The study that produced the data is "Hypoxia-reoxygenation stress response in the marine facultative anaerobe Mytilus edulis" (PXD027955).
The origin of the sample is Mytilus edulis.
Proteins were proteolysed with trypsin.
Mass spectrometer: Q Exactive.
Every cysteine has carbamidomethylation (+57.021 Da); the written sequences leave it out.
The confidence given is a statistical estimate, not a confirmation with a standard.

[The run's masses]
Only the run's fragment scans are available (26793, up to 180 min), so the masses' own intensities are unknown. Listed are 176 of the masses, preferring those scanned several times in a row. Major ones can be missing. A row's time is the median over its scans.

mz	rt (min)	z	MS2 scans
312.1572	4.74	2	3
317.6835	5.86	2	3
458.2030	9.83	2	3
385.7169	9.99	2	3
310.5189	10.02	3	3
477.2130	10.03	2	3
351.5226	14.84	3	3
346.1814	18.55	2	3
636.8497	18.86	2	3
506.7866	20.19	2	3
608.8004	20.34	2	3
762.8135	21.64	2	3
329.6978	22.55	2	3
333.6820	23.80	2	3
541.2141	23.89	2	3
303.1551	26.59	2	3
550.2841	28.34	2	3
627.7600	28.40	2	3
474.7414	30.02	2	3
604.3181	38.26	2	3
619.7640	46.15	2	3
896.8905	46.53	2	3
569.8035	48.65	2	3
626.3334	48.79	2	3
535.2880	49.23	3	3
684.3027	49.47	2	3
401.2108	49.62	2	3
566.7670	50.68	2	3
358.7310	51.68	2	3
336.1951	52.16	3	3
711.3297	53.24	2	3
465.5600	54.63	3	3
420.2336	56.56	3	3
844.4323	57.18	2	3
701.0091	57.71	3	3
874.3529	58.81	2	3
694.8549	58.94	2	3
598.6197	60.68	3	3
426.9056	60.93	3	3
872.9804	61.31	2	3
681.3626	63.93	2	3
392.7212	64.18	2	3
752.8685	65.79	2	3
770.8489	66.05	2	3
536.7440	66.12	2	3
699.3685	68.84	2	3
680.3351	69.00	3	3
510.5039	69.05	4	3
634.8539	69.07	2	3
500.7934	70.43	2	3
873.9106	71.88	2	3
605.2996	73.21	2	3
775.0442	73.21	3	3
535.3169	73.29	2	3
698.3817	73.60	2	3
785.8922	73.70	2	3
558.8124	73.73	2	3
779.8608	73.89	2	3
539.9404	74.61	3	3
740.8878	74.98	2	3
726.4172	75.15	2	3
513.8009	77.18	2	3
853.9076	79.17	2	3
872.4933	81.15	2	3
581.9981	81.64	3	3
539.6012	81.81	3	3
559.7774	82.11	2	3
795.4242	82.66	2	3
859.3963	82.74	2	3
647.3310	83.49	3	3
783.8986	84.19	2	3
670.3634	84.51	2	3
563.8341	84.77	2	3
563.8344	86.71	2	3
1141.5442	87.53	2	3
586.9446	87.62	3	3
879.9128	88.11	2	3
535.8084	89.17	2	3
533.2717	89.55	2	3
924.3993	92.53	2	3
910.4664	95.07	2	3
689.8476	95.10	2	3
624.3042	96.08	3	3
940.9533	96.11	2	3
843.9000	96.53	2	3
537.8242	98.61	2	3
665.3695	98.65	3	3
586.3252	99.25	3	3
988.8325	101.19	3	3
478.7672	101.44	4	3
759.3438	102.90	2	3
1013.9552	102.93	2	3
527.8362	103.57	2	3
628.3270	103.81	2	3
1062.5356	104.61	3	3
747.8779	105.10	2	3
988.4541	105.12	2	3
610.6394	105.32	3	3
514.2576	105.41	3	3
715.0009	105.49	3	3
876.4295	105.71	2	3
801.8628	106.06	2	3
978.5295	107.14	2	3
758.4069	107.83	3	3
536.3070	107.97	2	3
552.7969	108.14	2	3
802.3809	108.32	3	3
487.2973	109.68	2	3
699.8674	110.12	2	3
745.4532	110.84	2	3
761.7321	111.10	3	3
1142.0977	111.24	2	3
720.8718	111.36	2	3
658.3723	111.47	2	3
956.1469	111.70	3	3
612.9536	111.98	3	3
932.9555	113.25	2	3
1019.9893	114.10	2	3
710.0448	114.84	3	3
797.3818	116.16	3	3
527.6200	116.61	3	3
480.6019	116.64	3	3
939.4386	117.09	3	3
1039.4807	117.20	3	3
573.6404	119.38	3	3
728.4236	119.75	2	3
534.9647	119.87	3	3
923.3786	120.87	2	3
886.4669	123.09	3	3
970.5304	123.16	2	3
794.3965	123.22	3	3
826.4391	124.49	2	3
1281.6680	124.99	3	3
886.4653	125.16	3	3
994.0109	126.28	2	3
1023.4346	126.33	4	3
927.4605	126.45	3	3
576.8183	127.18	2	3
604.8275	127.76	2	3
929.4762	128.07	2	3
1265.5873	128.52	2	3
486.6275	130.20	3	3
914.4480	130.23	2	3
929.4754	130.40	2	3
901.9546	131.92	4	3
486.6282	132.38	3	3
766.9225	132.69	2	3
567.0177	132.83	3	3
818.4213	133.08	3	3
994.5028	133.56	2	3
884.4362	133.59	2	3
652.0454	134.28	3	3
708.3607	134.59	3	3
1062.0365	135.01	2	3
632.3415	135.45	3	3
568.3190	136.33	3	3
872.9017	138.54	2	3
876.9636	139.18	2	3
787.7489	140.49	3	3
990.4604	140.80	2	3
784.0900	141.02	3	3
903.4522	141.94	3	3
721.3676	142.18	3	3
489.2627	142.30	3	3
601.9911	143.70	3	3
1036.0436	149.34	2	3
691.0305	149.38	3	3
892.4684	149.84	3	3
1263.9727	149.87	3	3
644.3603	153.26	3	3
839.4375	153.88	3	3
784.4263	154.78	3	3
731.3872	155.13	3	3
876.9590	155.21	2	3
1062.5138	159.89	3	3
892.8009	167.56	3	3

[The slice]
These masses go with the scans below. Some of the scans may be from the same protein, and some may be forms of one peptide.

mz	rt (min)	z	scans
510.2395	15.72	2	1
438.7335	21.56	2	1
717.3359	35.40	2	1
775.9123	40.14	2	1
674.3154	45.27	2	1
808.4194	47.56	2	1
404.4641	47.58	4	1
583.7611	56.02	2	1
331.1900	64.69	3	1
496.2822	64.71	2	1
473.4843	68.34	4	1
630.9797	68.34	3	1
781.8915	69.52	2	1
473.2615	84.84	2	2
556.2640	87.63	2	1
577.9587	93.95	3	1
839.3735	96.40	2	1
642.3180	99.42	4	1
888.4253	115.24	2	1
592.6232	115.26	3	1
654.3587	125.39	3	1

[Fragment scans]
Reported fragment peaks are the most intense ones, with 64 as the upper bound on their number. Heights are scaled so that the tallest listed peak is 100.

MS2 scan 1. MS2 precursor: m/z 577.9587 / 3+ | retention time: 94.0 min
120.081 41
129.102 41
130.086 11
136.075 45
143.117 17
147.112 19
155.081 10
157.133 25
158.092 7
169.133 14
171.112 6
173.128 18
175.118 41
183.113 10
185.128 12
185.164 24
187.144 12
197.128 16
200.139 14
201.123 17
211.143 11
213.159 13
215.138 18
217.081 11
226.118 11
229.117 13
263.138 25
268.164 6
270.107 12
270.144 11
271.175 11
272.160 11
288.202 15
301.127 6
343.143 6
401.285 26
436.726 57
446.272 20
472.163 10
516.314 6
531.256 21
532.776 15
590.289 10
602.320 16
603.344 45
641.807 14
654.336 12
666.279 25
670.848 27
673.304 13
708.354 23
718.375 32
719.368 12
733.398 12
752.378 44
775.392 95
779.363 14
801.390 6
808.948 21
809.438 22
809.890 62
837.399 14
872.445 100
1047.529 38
Suggested sequence: IDYHRPLEMMSALR [99%]
Peak identities: immonium Y at 136.075, y1-NH3+ at 158.092, y1+ at 175.118, a2+ at 201.123, b2+ at 229.117, y2-NH3+ at 271.175, int SAL at 272.160, y2+ at 288.202, y4+ at 446.272, y10++ at 602.320, y11++ at 670.848, y6+ at 708.354, y12++ at 752.378, y13++ at 809.890, y7+ at 837.399, y9+ at 1047.529

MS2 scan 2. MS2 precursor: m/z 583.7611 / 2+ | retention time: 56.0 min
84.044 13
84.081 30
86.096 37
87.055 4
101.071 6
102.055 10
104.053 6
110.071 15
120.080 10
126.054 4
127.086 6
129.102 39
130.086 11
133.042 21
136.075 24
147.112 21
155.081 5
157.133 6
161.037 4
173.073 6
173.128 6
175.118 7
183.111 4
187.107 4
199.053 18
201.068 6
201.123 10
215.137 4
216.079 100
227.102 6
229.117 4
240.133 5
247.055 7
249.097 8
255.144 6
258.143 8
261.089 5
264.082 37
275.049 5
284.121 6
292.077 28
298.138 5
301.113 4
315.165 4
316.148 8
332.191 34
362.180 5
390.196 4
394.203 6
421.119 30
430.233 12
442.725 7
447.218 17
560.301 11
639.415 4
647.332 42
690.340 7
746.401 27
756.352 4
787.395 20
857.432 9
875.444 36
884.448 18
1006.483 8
Suggested sequence: CMEVSLDGQK [99%]
Peak identities: immonium E-H2O at 84.044, immonium K-NH3 at 84.081, immonium L/I at 86.096, immonium Q at 101.071, immonium E at 102.055, immonium M at 104.053, y1-H2O+ at 129.102, y1-NH3+ at 130.086, a1+ at 133.042, y1+ at 147.112, int SL-CO at 173.128, int SL-H2O at 183.111, int VS at 187.107, int SL at 201.123, int EV at 229.117, y2-NH3+ at 258.143, int ME at 261.089, a2+ at 264.082, b2+ at 292.077, int EVS-H2O at 298.138, int DGQ at 301.113, y3-NH3+ at 315.165, int EVS at 316.148, y3+ at 332.191, b3+ at 421.119, y4+ at 447.218, y5+ at 560.301, y6+ at 647.332, y7+ at 746.401, y8-H2O+ at 857.432, y8+ at 875.444, y9+ at 1006.483

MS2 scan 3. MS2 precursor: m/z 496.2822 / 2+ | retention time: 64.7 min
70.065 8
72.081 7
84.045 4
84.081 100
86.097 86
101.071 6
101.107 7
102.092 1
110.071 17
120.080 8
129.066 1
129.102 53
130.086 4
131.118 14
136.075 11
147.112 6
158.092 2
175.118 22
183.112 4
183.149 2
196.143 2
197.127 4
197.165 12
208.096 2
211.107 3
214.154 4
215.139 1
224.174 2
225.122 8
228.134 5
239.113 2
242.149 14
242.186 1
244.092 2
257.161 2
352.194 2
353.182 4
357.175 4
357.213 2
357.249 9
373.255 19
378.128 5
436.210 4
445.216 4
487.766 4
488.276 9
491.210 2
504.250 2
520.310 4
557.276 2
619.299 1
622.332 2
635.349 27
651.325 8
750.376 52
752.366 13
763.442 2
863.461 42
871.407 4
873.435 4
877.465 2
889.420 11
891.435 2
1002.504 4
Suggested sequence: KLDFDVVR [99%]
Peak identities: immonium V at 72.081, immonium K-NH3 at 84.081, immonium L/I at 86.097, a1+ at 101.107, immonium F at 120.080, y1-NH3+ at 158.092, y1+ at 175.118, b2-H2O+ at 224.174, b2+ at 242.186, y2-NH3+ at 257.161, b3+ at 357.213, y3+ at 373.255, int DFD at 378.128, prec-NH3++ at 487.766, y4+ at 488.276, int LDFD at 491.210, y5+ at 635.349, y6+ at 750.376, y7+ at 863.461

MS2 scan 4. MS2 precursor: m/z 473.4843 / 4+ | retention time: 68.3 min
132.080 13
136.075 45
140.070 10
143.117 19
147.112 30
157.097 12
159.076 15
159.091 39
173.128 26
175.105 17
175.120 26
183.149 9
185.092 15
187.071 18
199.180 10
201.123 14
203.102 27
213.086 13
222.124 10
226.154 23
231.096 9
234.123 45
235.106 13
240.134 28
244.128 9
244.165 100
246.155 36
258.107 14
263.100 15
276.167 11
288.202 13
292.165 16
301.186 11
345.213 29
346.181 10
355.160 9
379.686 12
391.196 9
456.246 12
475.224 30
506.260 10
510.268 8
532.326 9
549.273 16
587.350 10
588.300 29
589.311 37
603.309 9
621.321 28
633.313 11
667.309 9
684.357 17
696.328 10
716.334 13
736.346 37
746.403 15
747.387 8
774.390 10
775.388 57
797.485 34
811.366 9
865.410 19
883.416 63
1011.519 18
Suggested sequence: TTEKDAAYKFDFETPK [99%]
Peak identities: immonium Y at 136.075, y1+ at 147.112, a2+ at 175.105, b2-H2O+ at 185.092, b2+ at 203.102, y2-H2O+ at 226.154, y2+ at 244.165, int DAA at 258.107, y3+ at 345.213, int KFD at 391.196, y4-H2O+ at 456.246, y8++ at 506.260, int AYKF at 510.268, y5-H2O+ at 603.309, y5+ at 621.321, y12++ at 716.334, y6+ at 736.346, y7-H2O+ at 865.410, y7+ at 883.416, y8+ at 1011.519

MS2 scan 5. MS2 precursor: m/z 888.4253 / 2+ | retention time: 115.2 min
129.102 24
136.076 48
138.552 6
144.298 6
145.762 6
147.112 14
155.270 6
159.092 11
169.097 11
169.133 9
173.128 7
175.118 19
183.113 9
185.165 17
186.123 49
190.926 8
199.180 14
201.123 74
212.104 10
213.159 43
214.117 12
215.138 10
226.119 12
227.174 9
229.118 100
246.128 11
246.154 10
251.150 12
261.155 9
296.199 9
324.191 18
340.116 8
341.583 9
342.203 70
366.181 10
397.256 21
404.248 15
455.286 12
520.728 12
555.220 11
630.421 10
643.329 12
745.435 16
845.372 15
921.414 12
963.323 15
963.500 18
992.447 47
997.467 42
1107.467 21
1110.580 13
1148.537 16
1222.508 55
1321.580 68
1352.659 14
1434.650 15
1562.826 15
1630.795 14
Suggested sequence: EVILVDDFSDMDHLK [99%]
Peak identities: y1-H2O+ at 129.102, y1+ at 147.112, int VI-CO at 185.165, int IL-CO at 199.180, a2+ at 201.123, int VI at 213.159, int IL at 227.174, b2+ at 229.118, int HL at 251.150, b3-H2O+ at 324.191, b3+ at 342.203, y3+ at 397.256, b4+ at 455.286, y5+ at 643.329, y7+ at 845.372, y8+ at 992.447, y9+ at 1107.467, y10+ at 1222.508, y11+ at 1321.580, y12+ at 1434.650

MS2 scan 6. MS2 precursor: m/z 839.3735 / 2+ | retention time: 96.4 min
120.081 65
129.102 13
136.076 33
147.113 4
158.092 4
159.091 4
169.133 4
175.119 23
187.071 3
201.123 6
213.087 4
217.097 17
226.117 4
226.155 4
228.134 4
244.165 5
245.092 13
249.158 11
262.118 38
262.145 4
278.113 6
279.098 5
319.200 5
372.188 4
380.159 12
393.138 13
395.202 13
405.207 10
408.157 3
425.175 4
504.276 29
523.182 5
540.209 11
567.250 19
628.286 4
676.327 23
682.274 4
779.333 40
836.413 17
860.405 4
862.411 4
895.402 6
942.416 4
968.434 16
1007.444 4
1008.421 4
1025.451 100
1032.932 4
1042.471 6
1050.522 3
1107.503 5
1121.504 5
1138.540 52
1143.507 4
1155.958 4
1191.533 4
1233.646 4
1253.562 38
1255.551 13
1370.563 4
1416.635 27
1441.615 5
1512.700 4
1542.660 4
Suggested sequence: FNYDLGEYGDVTER [99%]
Peak identities: immonium F at 120.081, immonium Y at 136.076, y1-NH3+ at 158.092, y1+ at 175.119, int GE at 187.071, int VT at 201.123, b2-NH3+ at 245.092, b2+ at 262.118, int NY at 278.113, int YD at 279.098, int NYD at 393.138, y3+ at 405.207, b3-NH3+ at 408.157, b3+ at 425.175, y4+ at 504.276, b4-NH3+ at 523.182, b4+ at 540.209, y6+ at 676.327, y8+ at 968.434, y9-H2O+ at 1007.444, y9-NH3+ at 1008.421, y9+ at 1025.451, y10-NH3+ at 1121.504, y10+ at 1138.540, y11+ at 1253.562, y12+ at 1416.635

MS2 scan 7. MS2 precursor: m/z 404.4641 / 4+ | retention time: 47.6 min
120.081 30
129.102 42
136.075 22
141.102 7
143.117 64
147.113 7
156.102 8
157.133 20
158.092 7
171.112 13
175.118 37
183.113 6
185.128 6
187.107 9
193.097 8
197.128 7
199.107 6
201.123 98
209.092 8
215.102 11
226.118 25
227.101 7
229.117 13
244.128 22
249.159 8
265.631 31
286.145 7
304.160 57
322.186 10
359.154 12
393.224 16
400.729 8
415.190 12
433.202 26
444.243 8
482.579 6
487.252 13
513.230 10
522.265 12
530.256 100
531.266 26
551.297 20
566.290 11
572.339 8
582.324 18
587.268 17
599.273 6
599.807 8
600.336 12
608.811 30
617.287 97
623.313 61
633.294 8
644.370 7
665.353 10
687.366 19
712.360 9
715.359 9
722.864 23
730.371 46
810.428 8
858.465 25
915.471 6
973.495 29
Suggested sequence: AVDIDKDKLSPEER [99%]
Peak identities: a2+ at 143.117, y1-NH3+ at 158.092, b2+ at 171.112, y1+ at 175.118, int LS-H2O at 183.113, int VD-CO at 187.107, int PE-CO at 199.107, int LS at 201.123, int PE-H2O at 209.092, int VD at 215.102, int PE at 227.101, int DI at 229.117, int DK at 244.128, y4++ at 265.631, y2+ at 304.160, int DKD at 359.154, y3-H2O+ at 415.190, y3+ at 433.202, int DKLS at 444.243, y8++ at 487.252, y4-NH3+ at 513.230, y4+ at 530.256, y9++ at 551.297, y5-H2O+ at 599.273, y10-H2O++ at 599.807, y10++ at 608.811, y5+ at 617.287, y11++ at 665.353, y6-H2O+ at 712.360, y12++ at 722.864, y6+ at 730.371, y7+ at 858.465, y8+ at 973.495

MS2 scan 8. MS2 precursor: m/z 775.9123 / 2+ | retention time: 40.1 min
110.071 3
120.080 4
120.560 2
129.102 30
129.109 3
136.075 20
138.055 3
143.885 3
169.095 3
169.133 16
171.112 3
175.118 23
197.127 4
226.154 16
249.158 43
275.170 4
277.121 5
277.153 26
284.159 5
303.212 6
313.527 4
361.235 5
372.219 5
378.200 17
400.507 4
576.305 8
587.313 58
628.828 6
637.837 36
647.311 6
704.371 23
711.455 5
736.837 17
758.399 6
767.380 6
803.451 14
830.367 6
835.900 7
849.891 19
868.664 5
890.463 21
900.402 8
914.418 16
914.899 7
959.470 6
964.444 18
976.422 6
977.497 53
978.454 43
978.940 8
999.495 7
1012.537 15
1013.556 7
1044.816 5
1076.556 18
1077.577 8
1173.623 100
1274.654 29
Suggested sequence: YITPVSSVQSGEKR [99%]
Peak identities: immonium Y at 136.075, int PV-CO at 169.133, y1+ at 175.118, int PV at 197.127, a2+ at 249.158, b2+ at 277.153, int PVS at 284.159, y2+ at 303.212, b3+ at 378.200, y5+ at 576.305, y11++ at 587.313, y12-H2O++ at 628.828, y12++ at 637.837, y6+ at 704.371, y8+ at 890.463, y9+ at 977.497, y10+ at 1076.556, y11+ at 1173.623, y12+ at 1274.654

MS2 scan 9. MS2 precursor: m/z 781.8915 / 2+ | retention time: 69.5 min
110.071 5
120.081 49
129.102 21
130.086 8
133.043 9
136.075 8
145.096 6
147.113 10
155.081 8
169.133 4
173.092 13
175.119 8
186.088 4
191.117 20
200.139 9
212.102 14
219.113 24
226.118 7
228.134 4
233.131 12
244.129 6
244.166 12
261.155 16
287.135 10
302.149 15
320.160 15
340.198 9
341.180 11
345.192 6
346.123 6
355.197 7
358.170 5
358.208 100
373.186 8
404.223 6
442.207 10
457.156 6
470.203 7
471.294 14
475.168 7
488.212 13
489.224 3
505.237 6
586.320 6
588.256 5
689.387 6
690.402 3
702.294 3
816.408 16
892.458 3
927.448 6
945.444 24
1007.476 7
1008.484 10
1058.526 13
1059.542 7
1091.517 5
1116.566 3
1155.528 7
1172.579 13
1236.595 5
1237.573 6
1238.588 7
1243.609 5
Suggested sequence: FATANIETEDIPNK [99%]
Peak identities: immonium F at 120.081, y1-H2O+ at 129.102, y1-NH3+ at 130.086, int AT-CO at 145.096, y1+ at 147.113, int AT-H2O at 155.081, int AT at 173.092, int AN at 186.088, a2+ at 191.117, int NI-CO at 200.139, int PN at 212.102, b2+ at 219.113, int NI at 228.134, y2-NH3+ at 244.129, y2+ at 261.155, int TAN at 287.135, b3-H2O+ at 302.149, b3+ at 320.160, y3-H2O+ at 340.198, y3-NH3+ at 341.180, int TED at 346.123, int ATAN at 358.170, y3+ at 358.208, b4-H2O+ at 373.186, y4+ at 471.294, int ETED at 475.168, b5-NH3+ at 488.212, b5+ at 505.237, y5+ at 586.320, y7+ at 816.408, y8-H2O+ at 927.448, y8+ at 945.444, y9+ at 1058.526, y10+ at 1172.579, y11+ at 1243.609

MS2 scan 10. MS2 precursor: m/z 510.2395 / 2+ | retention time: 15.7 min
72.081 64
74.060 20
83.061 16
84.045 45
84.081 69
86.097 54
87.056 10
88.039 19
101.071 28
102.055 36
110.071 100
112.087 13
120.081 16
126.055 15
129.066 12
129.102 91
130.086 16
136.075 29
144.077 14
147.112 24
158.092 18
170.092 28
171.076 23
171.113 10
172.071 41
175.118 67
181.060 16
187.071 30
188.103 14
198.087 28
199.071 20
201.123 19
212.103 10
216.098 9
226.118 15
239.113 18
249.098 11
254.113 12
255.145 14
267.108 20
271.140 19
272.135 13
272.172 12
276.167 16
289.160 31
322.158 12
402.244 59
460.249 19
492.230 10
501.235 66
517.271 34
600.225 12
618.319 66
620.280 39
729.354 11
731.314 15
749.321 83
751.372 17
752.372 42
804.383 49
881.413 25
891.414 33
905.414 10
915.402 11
Suggested sequence: QSGETDINR [99%]
Peak identities: immonium T at 74.060, immonium E-H2O at 84.045, immonium L/I at 86.097, immonium N at 87.056, immonium D at 88.039, a1+ at 101.071, immonium E at 102.055, immonium R-NH3 at 112.087, y1-NH3+ at 158.092, y1+ at 175.118, a2+ at 188.103, b2-H2O+ at 198.087, b2-NH3+ at 199.071, b2+ at 216.098, y2-NH3+ at 272.135, y2+ at 289.160, y3+ at 402.244, prec-H2O++ at 501.235, y4+ at 517.271, b6-H2O+ at 600.225, y5+ at 618.319, y6-H2O+ at 729.354, b7+ at 731.314, y7+ at 804.383, y8+ at 891.414

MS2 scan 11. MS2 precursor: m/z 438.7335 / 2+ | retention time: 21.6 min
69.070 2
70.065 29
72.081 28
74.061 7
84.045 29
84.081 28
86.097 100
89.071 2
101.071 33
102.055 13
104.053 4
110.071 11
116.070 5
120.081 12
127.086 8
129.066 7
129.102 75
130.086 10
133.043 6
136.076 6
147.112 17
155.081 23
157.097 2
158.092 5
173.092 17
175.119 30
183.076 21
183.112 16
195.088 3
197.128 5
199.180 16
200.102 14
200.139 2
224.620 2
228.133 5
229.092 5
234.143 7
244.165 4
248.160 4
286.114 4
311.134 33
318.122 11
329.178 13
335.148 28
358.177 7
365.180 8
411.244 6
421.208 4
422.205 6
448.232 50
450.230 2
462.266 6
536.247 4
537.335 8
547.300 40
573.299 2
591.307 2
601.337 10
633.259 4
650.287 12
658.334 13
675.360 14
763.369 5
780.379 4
Suggested sequence: ILNNGMSK [99%]
Peak identities: immonium K-NH3 at 84.081, immonium L/I at 86.097, immonium M at 104.053, y1-H2O+ at 129.102, y1-NH3+ at 130.086, y1+ at 147.112, a2+ at 199.180, y2+ at 234.143, int NNG at 286.114, y3+ at 365.180, y4+ at 422.205, y5+ at 536.247, y6-NH3+ at 633.259, y6+ at 650.287, y7+ at 763.369

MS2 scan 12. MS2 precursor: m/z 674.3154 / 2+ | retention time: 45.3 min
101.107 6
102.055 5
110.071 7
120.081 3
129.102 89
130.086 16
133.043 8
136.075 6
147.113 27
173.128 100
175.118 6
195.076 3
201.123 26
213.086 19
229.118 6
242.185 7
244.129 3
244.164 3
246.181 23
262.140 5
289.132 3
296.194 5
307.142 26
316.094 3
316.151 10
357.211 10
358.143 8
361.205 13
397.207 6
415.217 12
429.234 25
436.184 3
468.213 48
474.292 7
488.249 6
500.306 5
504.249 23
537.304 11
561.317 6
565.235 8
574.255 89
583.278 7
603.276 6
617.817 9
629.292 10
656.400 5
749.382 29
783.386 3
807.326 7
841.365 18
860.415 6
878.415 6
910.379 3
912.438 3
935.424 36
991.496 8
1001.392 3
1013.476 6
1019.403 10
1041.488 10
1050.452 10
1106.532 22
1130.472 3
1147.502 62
Suggested sequence: SLPDVRDEECK [99%]
Peak identities: immonium K at 101.107, immonium E at 102.055, y1-H2O+ at 129.102, y1-NH3+ at 130.086, immonium C(cam) at 133.043, y1+ at 147.113, a2+ at 173.128, b2+ at 201.123, int PD at 213.086, y2-H2O+ at 289.132, y2+ at 307.142, y3+ at 436.184, y7++ at 468.213, y4+ at 565.235, y9++ at 574.255, int PDVRD at 583.278, b7+ at 783.386, b8+ at 912.438, y7+ at 935.424, b9+ at 1041.488, y8+ at 1050.452, y9-NH3+ at 1130.472, y9+ at 1147.502

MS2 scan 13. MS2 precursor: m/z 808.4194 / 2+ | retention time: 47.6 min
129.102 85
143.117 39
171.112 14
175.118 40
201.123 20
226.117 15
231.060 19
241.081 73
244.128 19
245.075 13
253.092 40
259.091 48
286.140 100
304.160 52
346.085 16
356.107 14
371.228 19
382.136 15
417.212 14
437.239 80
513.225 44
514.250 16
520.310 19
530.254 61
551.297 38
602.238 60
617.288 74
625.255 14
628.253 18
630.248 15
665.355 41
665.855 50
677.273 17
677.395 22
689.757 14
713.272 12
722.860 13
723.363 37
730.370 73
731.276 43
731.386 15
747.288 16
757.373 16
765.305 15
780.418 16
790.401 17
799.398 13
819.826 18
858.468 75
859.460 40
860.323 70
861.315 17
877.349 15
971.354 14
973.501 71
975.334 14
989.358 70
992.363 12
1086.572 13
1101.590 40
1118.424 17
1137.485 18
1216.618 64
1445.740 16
Suggested sequence: AVDIDKDKLSPEER via the M+1 peak [99%]
Peak identities: a2+ at 143.117, b2+ at 171.112, y1+ at 175.118, int LS at 201.123, int EE-H2O at 241.081, int DK at 244.128, int EE at 259.091, b3+ at 286.140, y2+ at 304.160, y4-NH3+ at 513.225, b5+ at 514.250, y4+ at 530.254, y9++ at 551.297, y5+ at 617.288, y11++ at 665.355, y11++ iso1 at 665.855, y12++ at 722.860, y12++ iso1 at 723.363, y6+ at 730.370, b7+ at 757.373, prec-NH3++ at 799.398, y7+ at 858.468, y8+ at 973.501, y9+ at 1101.590, y10+ at 1216.618

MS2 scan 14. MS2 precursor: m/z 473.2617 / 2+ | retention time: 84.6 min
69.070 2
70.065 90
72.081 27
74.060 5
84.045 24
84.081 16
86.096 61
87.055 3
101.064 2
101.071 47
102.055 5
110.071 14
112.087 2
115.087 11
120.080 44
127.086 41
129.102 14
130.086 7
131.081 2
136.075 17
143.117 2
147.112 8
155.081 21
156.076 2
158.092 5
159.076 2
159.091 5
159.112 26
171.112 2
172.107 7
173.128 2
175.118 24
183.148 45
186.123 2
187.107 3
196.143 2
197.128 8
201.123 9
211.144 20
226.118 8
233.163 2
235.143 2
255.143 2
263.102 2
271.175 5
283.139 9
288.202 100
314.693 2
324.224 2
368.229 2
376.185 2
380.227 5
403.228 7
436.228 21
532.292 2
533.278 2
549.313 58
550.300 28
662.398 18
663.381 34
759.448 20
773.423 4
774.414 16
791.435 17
Suggested sequence: GPQLFDLR [99%]
Peak identities: immonium P at 70.065, immonium Q-NH3 at 84.045, immonium L/I at 86.096, immonium Q at 101.071, immonium R-NH3 at 112.087, immonium F at 120.080, a2+ at 127.086, b2+ at 155.081, y1-NH3+ at 158.092, y1+ at 175.118, int PQ at 226.118, a3+ at 255.143, int FD at 263.102, y2-NH3+ at 271.175, b3+ at 283.139, y2+ at 288.202, int LFD at 376.185, y3+ at 403.228, y4-H2O+ at 532.292, y4+ at 550.300, y5+ at 663.381, y6-H2O+ at 773.423, y6-NH3+ at 774.414, y6+ at 791.435
Likely co-fragmented peptide: SVPIIGFGR [z=2] - b2+ at 187.107, y4+ at 436.228, y5+ at 549.313, y6+ at 662.398, y7+ at 759.448

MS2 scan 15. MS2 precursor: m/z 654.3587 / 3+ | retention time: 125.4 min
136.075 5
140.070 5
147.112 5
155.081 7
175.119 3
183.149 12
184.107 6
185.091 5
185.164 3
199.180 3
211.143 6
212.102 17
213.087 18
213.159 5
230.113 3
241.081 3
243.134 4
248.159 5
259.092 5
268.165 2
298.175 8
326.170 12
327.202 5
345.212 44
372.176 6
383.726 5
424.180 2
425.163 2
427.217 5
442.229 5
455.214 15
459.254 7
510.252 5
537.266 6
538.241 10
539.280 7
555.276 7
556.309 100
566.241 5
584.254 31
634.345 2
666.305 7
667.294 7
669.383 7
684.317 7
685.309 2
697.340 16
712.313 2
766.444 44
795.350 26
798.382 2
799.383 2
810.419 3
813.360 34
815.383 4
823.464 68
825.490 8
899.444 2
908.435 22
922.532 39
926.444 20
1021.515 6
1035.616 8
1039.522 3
Suggested sequence: QTPDIEEIIVGPLPNPTK [99%]
Peak identities: y1+ at 147.112, int GP at 155.081, int PL-CO at 183.149, int IV-CO at 185.164, int PL at 211.143, b2-H2O+ at 212.102, b2-NH3+ at 213.087, int IV at 213.159, b2+ at 230.113, int EE-H2O at 241.081, int IE at 243.134, y2+ at 248.159, int EE at 259.092, int GPL at 268.165, int PDI at 326.170, y3-H2O+ at 327.202, y3+ at 345.212, int IEE at 372.176, y7++ at 383.726, b4-H2O+ at 424.180, b4-NH3+ at 425.163, int TPDI at 427.217, y4-NH3+ at 442.229, int PDIE at 455.214, y4+ at 459.254, b5-H2O+ at 537.266, y5-NH3+ at 539.280, b5+ at 555.276, y5+ at 556.309, int PDIEE at 584.254, b6-H2O+ at 666.305, b6-NH3+ at 667.294, b6+ at 684.317, int PDIEEI at 697.340, y7+ at 766.444, b7-H2O+ at 795.350, b7+ at 813.360, y8+ at 823.464, b8-H2O+ at 908.435, y9+ at 922.532, b8+ at 926.444, b9-H2O+ at 1021.515, y10+ at 1035.616, b9+ at 1039.522

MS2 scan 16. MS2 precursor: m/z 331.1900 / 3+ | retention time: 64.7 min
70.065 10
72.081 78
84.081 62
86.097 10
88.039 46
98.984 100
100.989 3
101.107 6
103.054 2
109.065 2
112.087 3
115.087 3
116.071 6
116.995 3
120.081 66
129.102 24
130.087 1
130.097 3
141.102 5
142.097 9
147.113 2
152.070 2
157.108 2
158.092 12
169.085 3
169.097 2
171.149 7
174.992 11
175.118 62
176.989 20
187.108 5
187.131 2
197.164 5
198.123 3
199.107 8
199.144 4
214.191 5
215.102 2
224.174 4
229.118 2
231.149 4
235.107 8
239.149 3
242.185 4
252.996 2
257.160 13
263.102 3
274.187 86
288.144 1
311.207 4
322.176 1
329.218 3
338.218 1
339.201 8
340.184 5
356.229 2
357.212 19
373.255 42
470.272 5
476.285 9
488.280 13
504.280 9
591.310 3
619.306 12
Same neutral mass as scan 3, at another charge and at about the same time. Shared peaks include scan 3's b2+, b3+, y1+, y3+ and y4+.
Suggested sequence: KLDFDVVR [99%]
Peak identities: immonium V at 72.081, immonium K-NH3 at 84.081, immonium L/I at 86.097, immonium D at 88.039, a1+ at 101.107, immonium R-NH3 at 112.087, immonium F at 120.081, y1-H2O+ at 157.108, y1-NH3+ at 158.092, int VV-CO at 171.149, y1+ at 175.118, int DV-CO at 187.108, y3++ at 187.131, int VV at 199.144, a2+ at 214.191, int DV at 215.102, b2-H2O+ at 224.174, int LD at 229.118, int DF-CO at 235.107, b2+ at 242.185, y2-NH3+ at 257.160, int DF at 263.102, y2+ at 274.187, a3+ at 329.218, b3-H2O+ at 339.201, b3-NH3+ at 340.184, y3-NH3+ at 356.229, b3+ at 357.212, y3+ at 373.255, y4-H2O+ at 470.272, a4+ at 476.285, y4+ at 488.280, b4+ at 504.280, a5+ at 591.310, b5+ at 619.306

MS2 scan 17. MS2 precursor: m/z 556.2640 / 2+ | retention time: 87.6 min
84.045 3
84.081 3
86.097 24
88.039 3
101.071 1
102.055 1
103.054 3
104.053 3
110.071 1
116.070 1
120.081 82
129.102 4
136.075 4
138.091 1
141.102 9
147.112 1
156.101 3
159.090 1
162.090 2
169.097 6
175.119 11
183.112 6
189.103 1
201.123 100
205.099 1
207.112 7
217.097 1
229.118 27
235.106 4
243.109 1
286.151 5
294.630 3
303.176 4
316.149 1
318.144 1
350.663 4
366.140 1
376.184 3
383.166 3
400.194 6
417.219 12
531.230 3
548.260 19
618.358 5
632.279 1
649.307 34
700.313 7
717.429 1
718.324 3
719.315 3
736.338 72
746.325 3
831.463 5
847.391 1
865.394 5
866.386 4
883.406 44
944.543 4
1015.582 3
Suggested sequence: DLFSTMNQR [99%]
Peak identities: immonium Q-NH3 at 84.045, immonium L/I at 86.097, a1+ at 88.039, immonium Q at 101.071, immonium M at 104.053, immonium F at 120.081, y1+ at 175.119, a2+ at 201.123, int FS-CO at 207.112, int FS-H2O at 217.097, b2+ at 229.118, int FS at 235.106, int NQ at 243.109, y2-NH3+ at 286.151, y2+ at 303.176, y5-H2O++ at 316.149, b3+ at 376.184, y3-NH3+ at 400.194, y3+ at 417.219, y4-NH3+ at 531.230, y4+ at 548.260, y5-NH3+ at 632.279, y5+ at 649.307, y6-H2O+ at 718.324, y6-NH3+ at 719.315, y6+ at 736.338, y7-H2O+ at 865.394, y7-NH3+ at 866.386, y7+ at 883.406

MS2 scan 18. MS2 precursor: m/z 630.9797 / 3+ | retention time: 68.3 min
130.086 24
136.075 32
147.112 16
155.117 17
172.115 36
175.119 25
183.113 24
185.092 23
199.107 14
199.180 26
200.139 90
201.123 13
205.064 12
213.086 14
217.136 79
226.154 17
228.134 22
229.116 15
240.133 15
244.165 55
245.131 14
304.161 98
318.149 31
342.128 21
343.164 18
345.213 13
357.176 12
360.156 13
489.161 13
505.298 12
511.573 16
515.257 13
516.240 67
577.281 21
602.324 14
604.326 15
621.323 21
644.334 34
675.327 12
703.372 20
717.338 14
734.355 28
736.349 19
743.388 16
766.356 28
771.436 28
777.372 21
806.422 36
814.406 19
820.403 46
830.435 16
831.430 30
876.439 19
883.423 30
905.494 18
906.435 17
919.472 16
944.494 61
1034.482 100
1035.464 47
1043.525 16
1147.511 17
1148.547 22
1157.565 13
Same neutral mass as scan 4, at another charge and at about the same time. Shared peaks include that scan's y1+, y2+, y3+, y5+, y6+ and y7+.
Suggested sequence: TTEKDAAYKFDFETPK [90%]
Peak identities: y1-NH3+ at 130.086, immonium Y at 136.075, y1+ at 147.112, b2-H2O+ at 185.092, y2-H2O+ at 226.154, y4-NH3++ at 229.116, y2+ at 244.165, y3+ at 345.213, y5+ at 621.323, b7+ at 717.338, y6+ at 736.349, y7+ at 883.423
Likely co-fragmented peptide: MLDPEDM[Oxidation]VNSVKPDER [z=3] - y1+ at 175.119, b2+ at 245.131, y2+ at 304.161, b3+ at 360.156, y4+ at 516.240, y5+ at 644.334, y7+ at 830.435

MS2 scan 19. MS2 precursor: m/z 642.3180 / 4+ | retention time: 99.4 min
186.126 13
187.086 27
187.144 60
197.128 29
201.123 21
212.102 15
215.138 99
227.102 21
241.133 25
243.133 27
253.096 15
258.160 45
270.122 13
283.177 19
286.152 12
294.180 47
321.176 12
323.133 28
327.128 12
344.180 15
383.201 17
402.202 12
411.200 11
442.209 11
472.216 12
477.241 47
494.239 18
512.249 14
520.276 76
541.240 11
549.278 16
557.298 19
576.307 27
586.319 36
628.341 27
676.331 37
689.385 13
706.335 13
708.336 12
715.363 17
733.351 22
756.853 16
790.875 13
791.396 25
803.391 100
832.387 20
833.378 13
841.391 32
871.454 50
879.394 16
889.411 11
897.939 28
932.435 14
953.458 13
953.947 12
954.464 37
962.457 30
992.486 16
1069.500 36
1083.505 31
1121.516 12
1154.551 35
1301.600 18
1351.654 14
Suggested sequence: ELWTIEITDNPGKHEPGEPEFK [99%]
Peak identities: int NP at 212.102, a2+ at 215.138, int EP at 227.102, b2+ at 243.133, int PGK at 283.177, y2+ at 294.180, int DNP at 327.128, int TIE at 344.180, y7++ at 402.202, b3-H2O+ at 411.200, b4-H2O+ at 512.249, y4+ at 520.276, int PGKHE at 549.278, y12++ at 676.331, y6+ at 706.335, y13++ at 733.351, y14++ at 790.875, y7+ at 803.391, y15-H2O++ at 832.387, y15++ at 841.391, y16-NH3++ at 889.411, y16++ at 897.939, y8+ at 932.435, y17-H2O++ at 953.458, y17-NH3++ at 953.947, y17++ at 962.457, y9+ at 1069.500, y12+ at 1351.654

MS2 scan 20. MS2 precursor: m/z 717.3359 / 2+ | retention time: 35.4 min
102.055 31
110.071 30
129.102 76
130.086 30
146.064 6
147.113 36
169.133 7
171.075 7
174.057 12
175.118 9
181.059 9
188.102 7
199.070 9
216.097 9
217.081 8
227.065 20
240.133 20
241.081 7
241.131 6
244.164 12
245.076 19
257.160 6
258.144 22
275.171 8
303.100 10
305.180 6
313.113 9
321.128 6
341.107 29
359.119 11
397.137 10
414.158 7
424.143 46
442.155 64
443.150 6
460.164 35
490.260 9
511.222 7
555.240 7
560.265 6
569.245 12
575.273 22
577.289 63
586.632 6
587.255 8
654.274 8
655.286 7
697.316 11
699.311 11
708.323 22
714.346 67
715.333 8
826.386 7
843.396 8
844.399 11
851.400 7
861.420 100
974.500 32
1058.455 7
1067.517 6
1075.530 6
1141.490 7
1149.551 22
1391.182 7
Suggested sequence: EDNTIFHSNTQK [99%]
Peak identities: a1+ at 102.055, immonium H at 110.071, y1-H2O+ at 129.102, y1-NH3+ at 130.086, y1+ at 147.113, int NT-CO at 188.102, int NT at 216.097, a2+ at 217.081, b2-H2O+ at 227.065, b2+ at 245.076, y2-H2O+ at 257.160, y2-NH3+ at 258.144, y2+ at 275.171, b3-H2O+ at 341.107, b3+ at 359.119, b4-H2O+ at 442.155, b4+ at 460.164, y4+ at 490.260, b5-H2O+ at 555.240, y5-NH3+ at 560.265, y5+ at 577.289, y6-NH3+ at 697.316, prec-H2O++ at 708.323, y6+ at 714.346, y7-H2O+ at 843.396, y7-NH3+ at 844.399, y7+ at 861.420, y8+ at 974.500, b9+ at 1058.455, b10-H2O+ at 1141.490

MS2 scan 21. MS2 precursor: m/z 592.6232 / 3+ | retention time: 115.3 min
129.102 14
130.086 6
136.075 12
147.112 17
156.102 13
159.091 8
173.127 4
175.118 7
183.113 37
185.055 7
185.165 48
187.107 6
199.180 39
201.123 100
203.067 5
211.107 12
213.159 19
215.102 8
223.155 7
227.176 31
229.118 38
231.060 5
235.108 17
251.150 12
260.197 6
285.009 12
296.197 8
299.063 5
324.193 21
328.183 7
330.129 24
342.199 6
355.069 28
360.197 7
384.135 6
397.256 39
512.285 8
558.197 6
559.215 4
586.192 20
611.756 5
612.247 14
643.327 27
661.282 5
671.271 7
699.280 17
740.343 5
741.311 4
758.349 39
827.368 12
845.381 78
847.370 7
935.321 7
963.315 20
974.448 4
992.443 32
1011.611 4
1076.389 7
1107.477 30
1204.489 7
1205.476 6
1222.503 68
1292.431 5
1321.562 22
The same neutral mass as scan 5, in a different charge state and at about the same time. Shared peaks include that scan's y1+, y3+, y5+, y7+, y8+, y9+, y10+ and y11+.
Suggested sequence: EVILVDDFSDMDHLK [99%]
Peak identities: y1-H2O+ at 129.102, y1-NH3+ at 130.086, y1+ at 147.112, int SD-H2O at 185.055, int VI-CO at 185.165, int VD-CO at 187.107, int IL-CO at 199.180, a2+ at 201.123, int SD at 203.067, b2-H2O+ at 211.107, int VI at 213.159, int VD at 215.102, int HL-CO at 223.155, int IL at 227.176, b2+ at 229.118, int DD at 231.060, int FS at 235.108, int HL at 251.150, y2+ at 260.197, b3-H2O+ at 324.193, int VDD at 330.129, b3+ at 342.199, int MDH at 384.135, y3+ at 397.256, y4+ at 512.285, y10++ at 611.756, y5+ at 643.327, y6-H2O+ at 740.343, y6+ at 758.349, y7-H2O+ at 827.368, y7+ at 845.381, y8-H2O+ at 974.448, y8+ at 992.443, y9+ at 1107.477, y10-H2O+ at 1204.489, y10-NH3+ at 1205.476, y10+ at 1222.503, y11+ at 1321.562

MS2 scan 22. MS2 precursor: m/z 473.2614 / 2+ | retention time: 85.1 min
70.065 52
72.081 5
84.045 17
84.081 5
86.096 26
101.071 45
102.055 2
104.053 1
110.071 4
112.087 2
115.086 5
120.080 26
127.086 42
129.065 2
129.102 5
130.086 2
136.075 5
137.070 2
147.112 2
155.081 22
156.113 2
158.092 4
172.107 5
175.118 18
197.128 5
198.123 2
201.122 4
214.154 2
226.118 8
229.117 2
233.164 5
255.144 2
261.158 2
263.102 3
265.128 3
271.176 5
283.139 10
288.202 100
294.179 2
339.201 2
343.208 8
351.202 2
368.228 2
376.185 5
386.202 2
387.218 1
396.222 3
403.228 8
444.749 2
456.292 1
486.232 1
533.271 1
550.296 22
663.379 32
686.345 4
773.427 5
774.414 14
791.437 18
The same precursor as scan 14. Shared peaks include that scan's b2+, b3+, y1+, y2+, y3+, y4+, y5+ and y6+.
Suggested sequence: GPQLFDLR [99%]
Peak identities: immonium P at 70.065, immonium Q-NH3 at 84.045, immonium L/I at 86.096, immonium Q at 101.071, immonium R-NH3 at 112.087, immonium F at 120.080, a2+ at 127.086, b2-H2O+ at 137.070, b2+ at 155.081, y1-NH3+ at 158.092, y1+ at 175.118, int PQ-CO at 198.123, int DL-CO at 201.122, int PQ at 226.118, int DL at 229.117, int LF-CO at 233.164, a3+ at 255.144, int LF at 261.158, int FD at 263.102, b3-H2O+ at 265.128, y2-NH3+ at 271.176, b3+ at 283.139, y2+ at 288.202, int PQL at 339.201, a4+ at 368.228, int LFD at 376.185, y3-NH3+ at 386.202, y6-H2O++ at 387.218, b4+ at 396.222, y3+ at 403.228, y7++ at 444.749, y4-NH3+ at 533.271, y4+ at 550.296, y5+ at 663.379, y6-H2O+ at 773.427, y6-NH3+ at 774.414, y6+ at 791.437

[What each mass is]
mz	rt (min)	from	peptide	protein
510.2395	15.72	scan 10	QSGETDINR	MYO16 (A0A8S3RGF5)
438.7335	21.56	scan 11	ILNNGMSK	Amine oxidase (A0A8S3TAR4)
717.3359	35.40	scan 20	EDNTIFHSNTQK	Polypeptide N-acetylgalactosaminyltransferase (A0A8S3RZH6)
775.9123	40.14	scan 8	YITPVSSVQSGEKR	Amine oxidase (A0A8S3TAR4)
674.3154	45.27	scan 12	SLPDVRDEECK	Polypeptide N-acetylgalactosaminyltransferase (A0A8S3RZH6)
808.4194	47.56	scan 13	AVDIDKDKLSPEER via the M+1 peak	Polypeptide N-acetylgalactosaminyltransferase (A0A8S3RZH6)
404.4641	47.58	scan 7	AVDIDKDKLSPEER	Polypeptide N-acetylgalactosaminyltransferase (A0A8S3RZH6)
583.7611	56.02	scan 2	CMEVSLDGQK	Polypeptide N-acetylgalactosaminyltransferase (A0A8S3RZH6)
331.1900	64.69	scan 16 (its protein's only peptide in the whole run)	KLDFDVVR	proteasome endopeptidase complex (A0A8S3RG78) (rests on one peptide)
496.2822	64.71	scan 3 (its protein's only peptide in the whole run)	KLDFDVVR	proteasome endopeptidase complex (A0A8S3RG78) (rests on one peptide)
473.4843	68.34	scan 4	TTEKDAAYKFDFETPK	Amine oxidase (A0A8S3TAR4)
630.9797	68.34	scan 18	TTEKDAAYKFDFETPK	Amine oxidase (A0A8S3TAR4)
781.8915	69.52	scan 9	FATANIETEDIPNK	Amine oxidase (A0A8S3TAR4)
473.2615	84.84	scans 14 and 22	GPQLFDLR	Amine oxidase (A0A8S3TAR4)
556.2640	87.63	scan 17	DLFSTMNQR	Amine oxidase (A0A8S3TAR4)
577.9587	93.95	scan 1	IDYHRPLEMMSALR	CPD (A0A8S3RAL8)
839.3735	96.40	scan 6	FNYDLGEYGDVTER	Polypeptide N-acetylgalactosaminyltransferase (A0A8S3RZH6)
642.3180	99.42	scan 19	ELWTIEITDNPGKHEPGEPEFK	CPD (A0A8S3RAL8)
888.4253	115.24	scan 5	EVILVDDFSDMDHLK	Polypeptide N-acetylgalactosaminyltransferase (A0A8S3RZH6)
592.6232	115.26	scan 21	EVILVDDFSDMDHLK	Polypeptide N-acetylgalactosaminyltransferase (A0A8S3RZH6)
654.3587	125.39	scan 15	QTPDIEEIIVGPLPNPTK	Amine oxidase (A0A8S3TAR4)

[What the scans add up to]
- Scans 1 and 19: 2 peptides of CPD (MEDL_19224, A0A8S3RAL8). These scans cover residues 356-377 and 1028-1041 of its 1791 residues.
- Scans 2, 5, 6, 7, 12, 13, 20 and 21: 6 peptides of Polypeptide N-acetylgalactosaminyltransferase (MEDL_27625, A0A8S3RZH6). These scans cover residues 144-157, 182-192, 235-249, 811-824 and 936-957 of its 978 residues.
- Scans 4, 8, 9, 11, 14, 15, 17, 18 and 22: 7 peptides of Amine oxidase (MEDL_41478, A0A8S3TAR4). These scans cover residues 7-24, 86-99, 171-179, 224-231, 419-432, 452-467 and 490-497 of its 663 residues.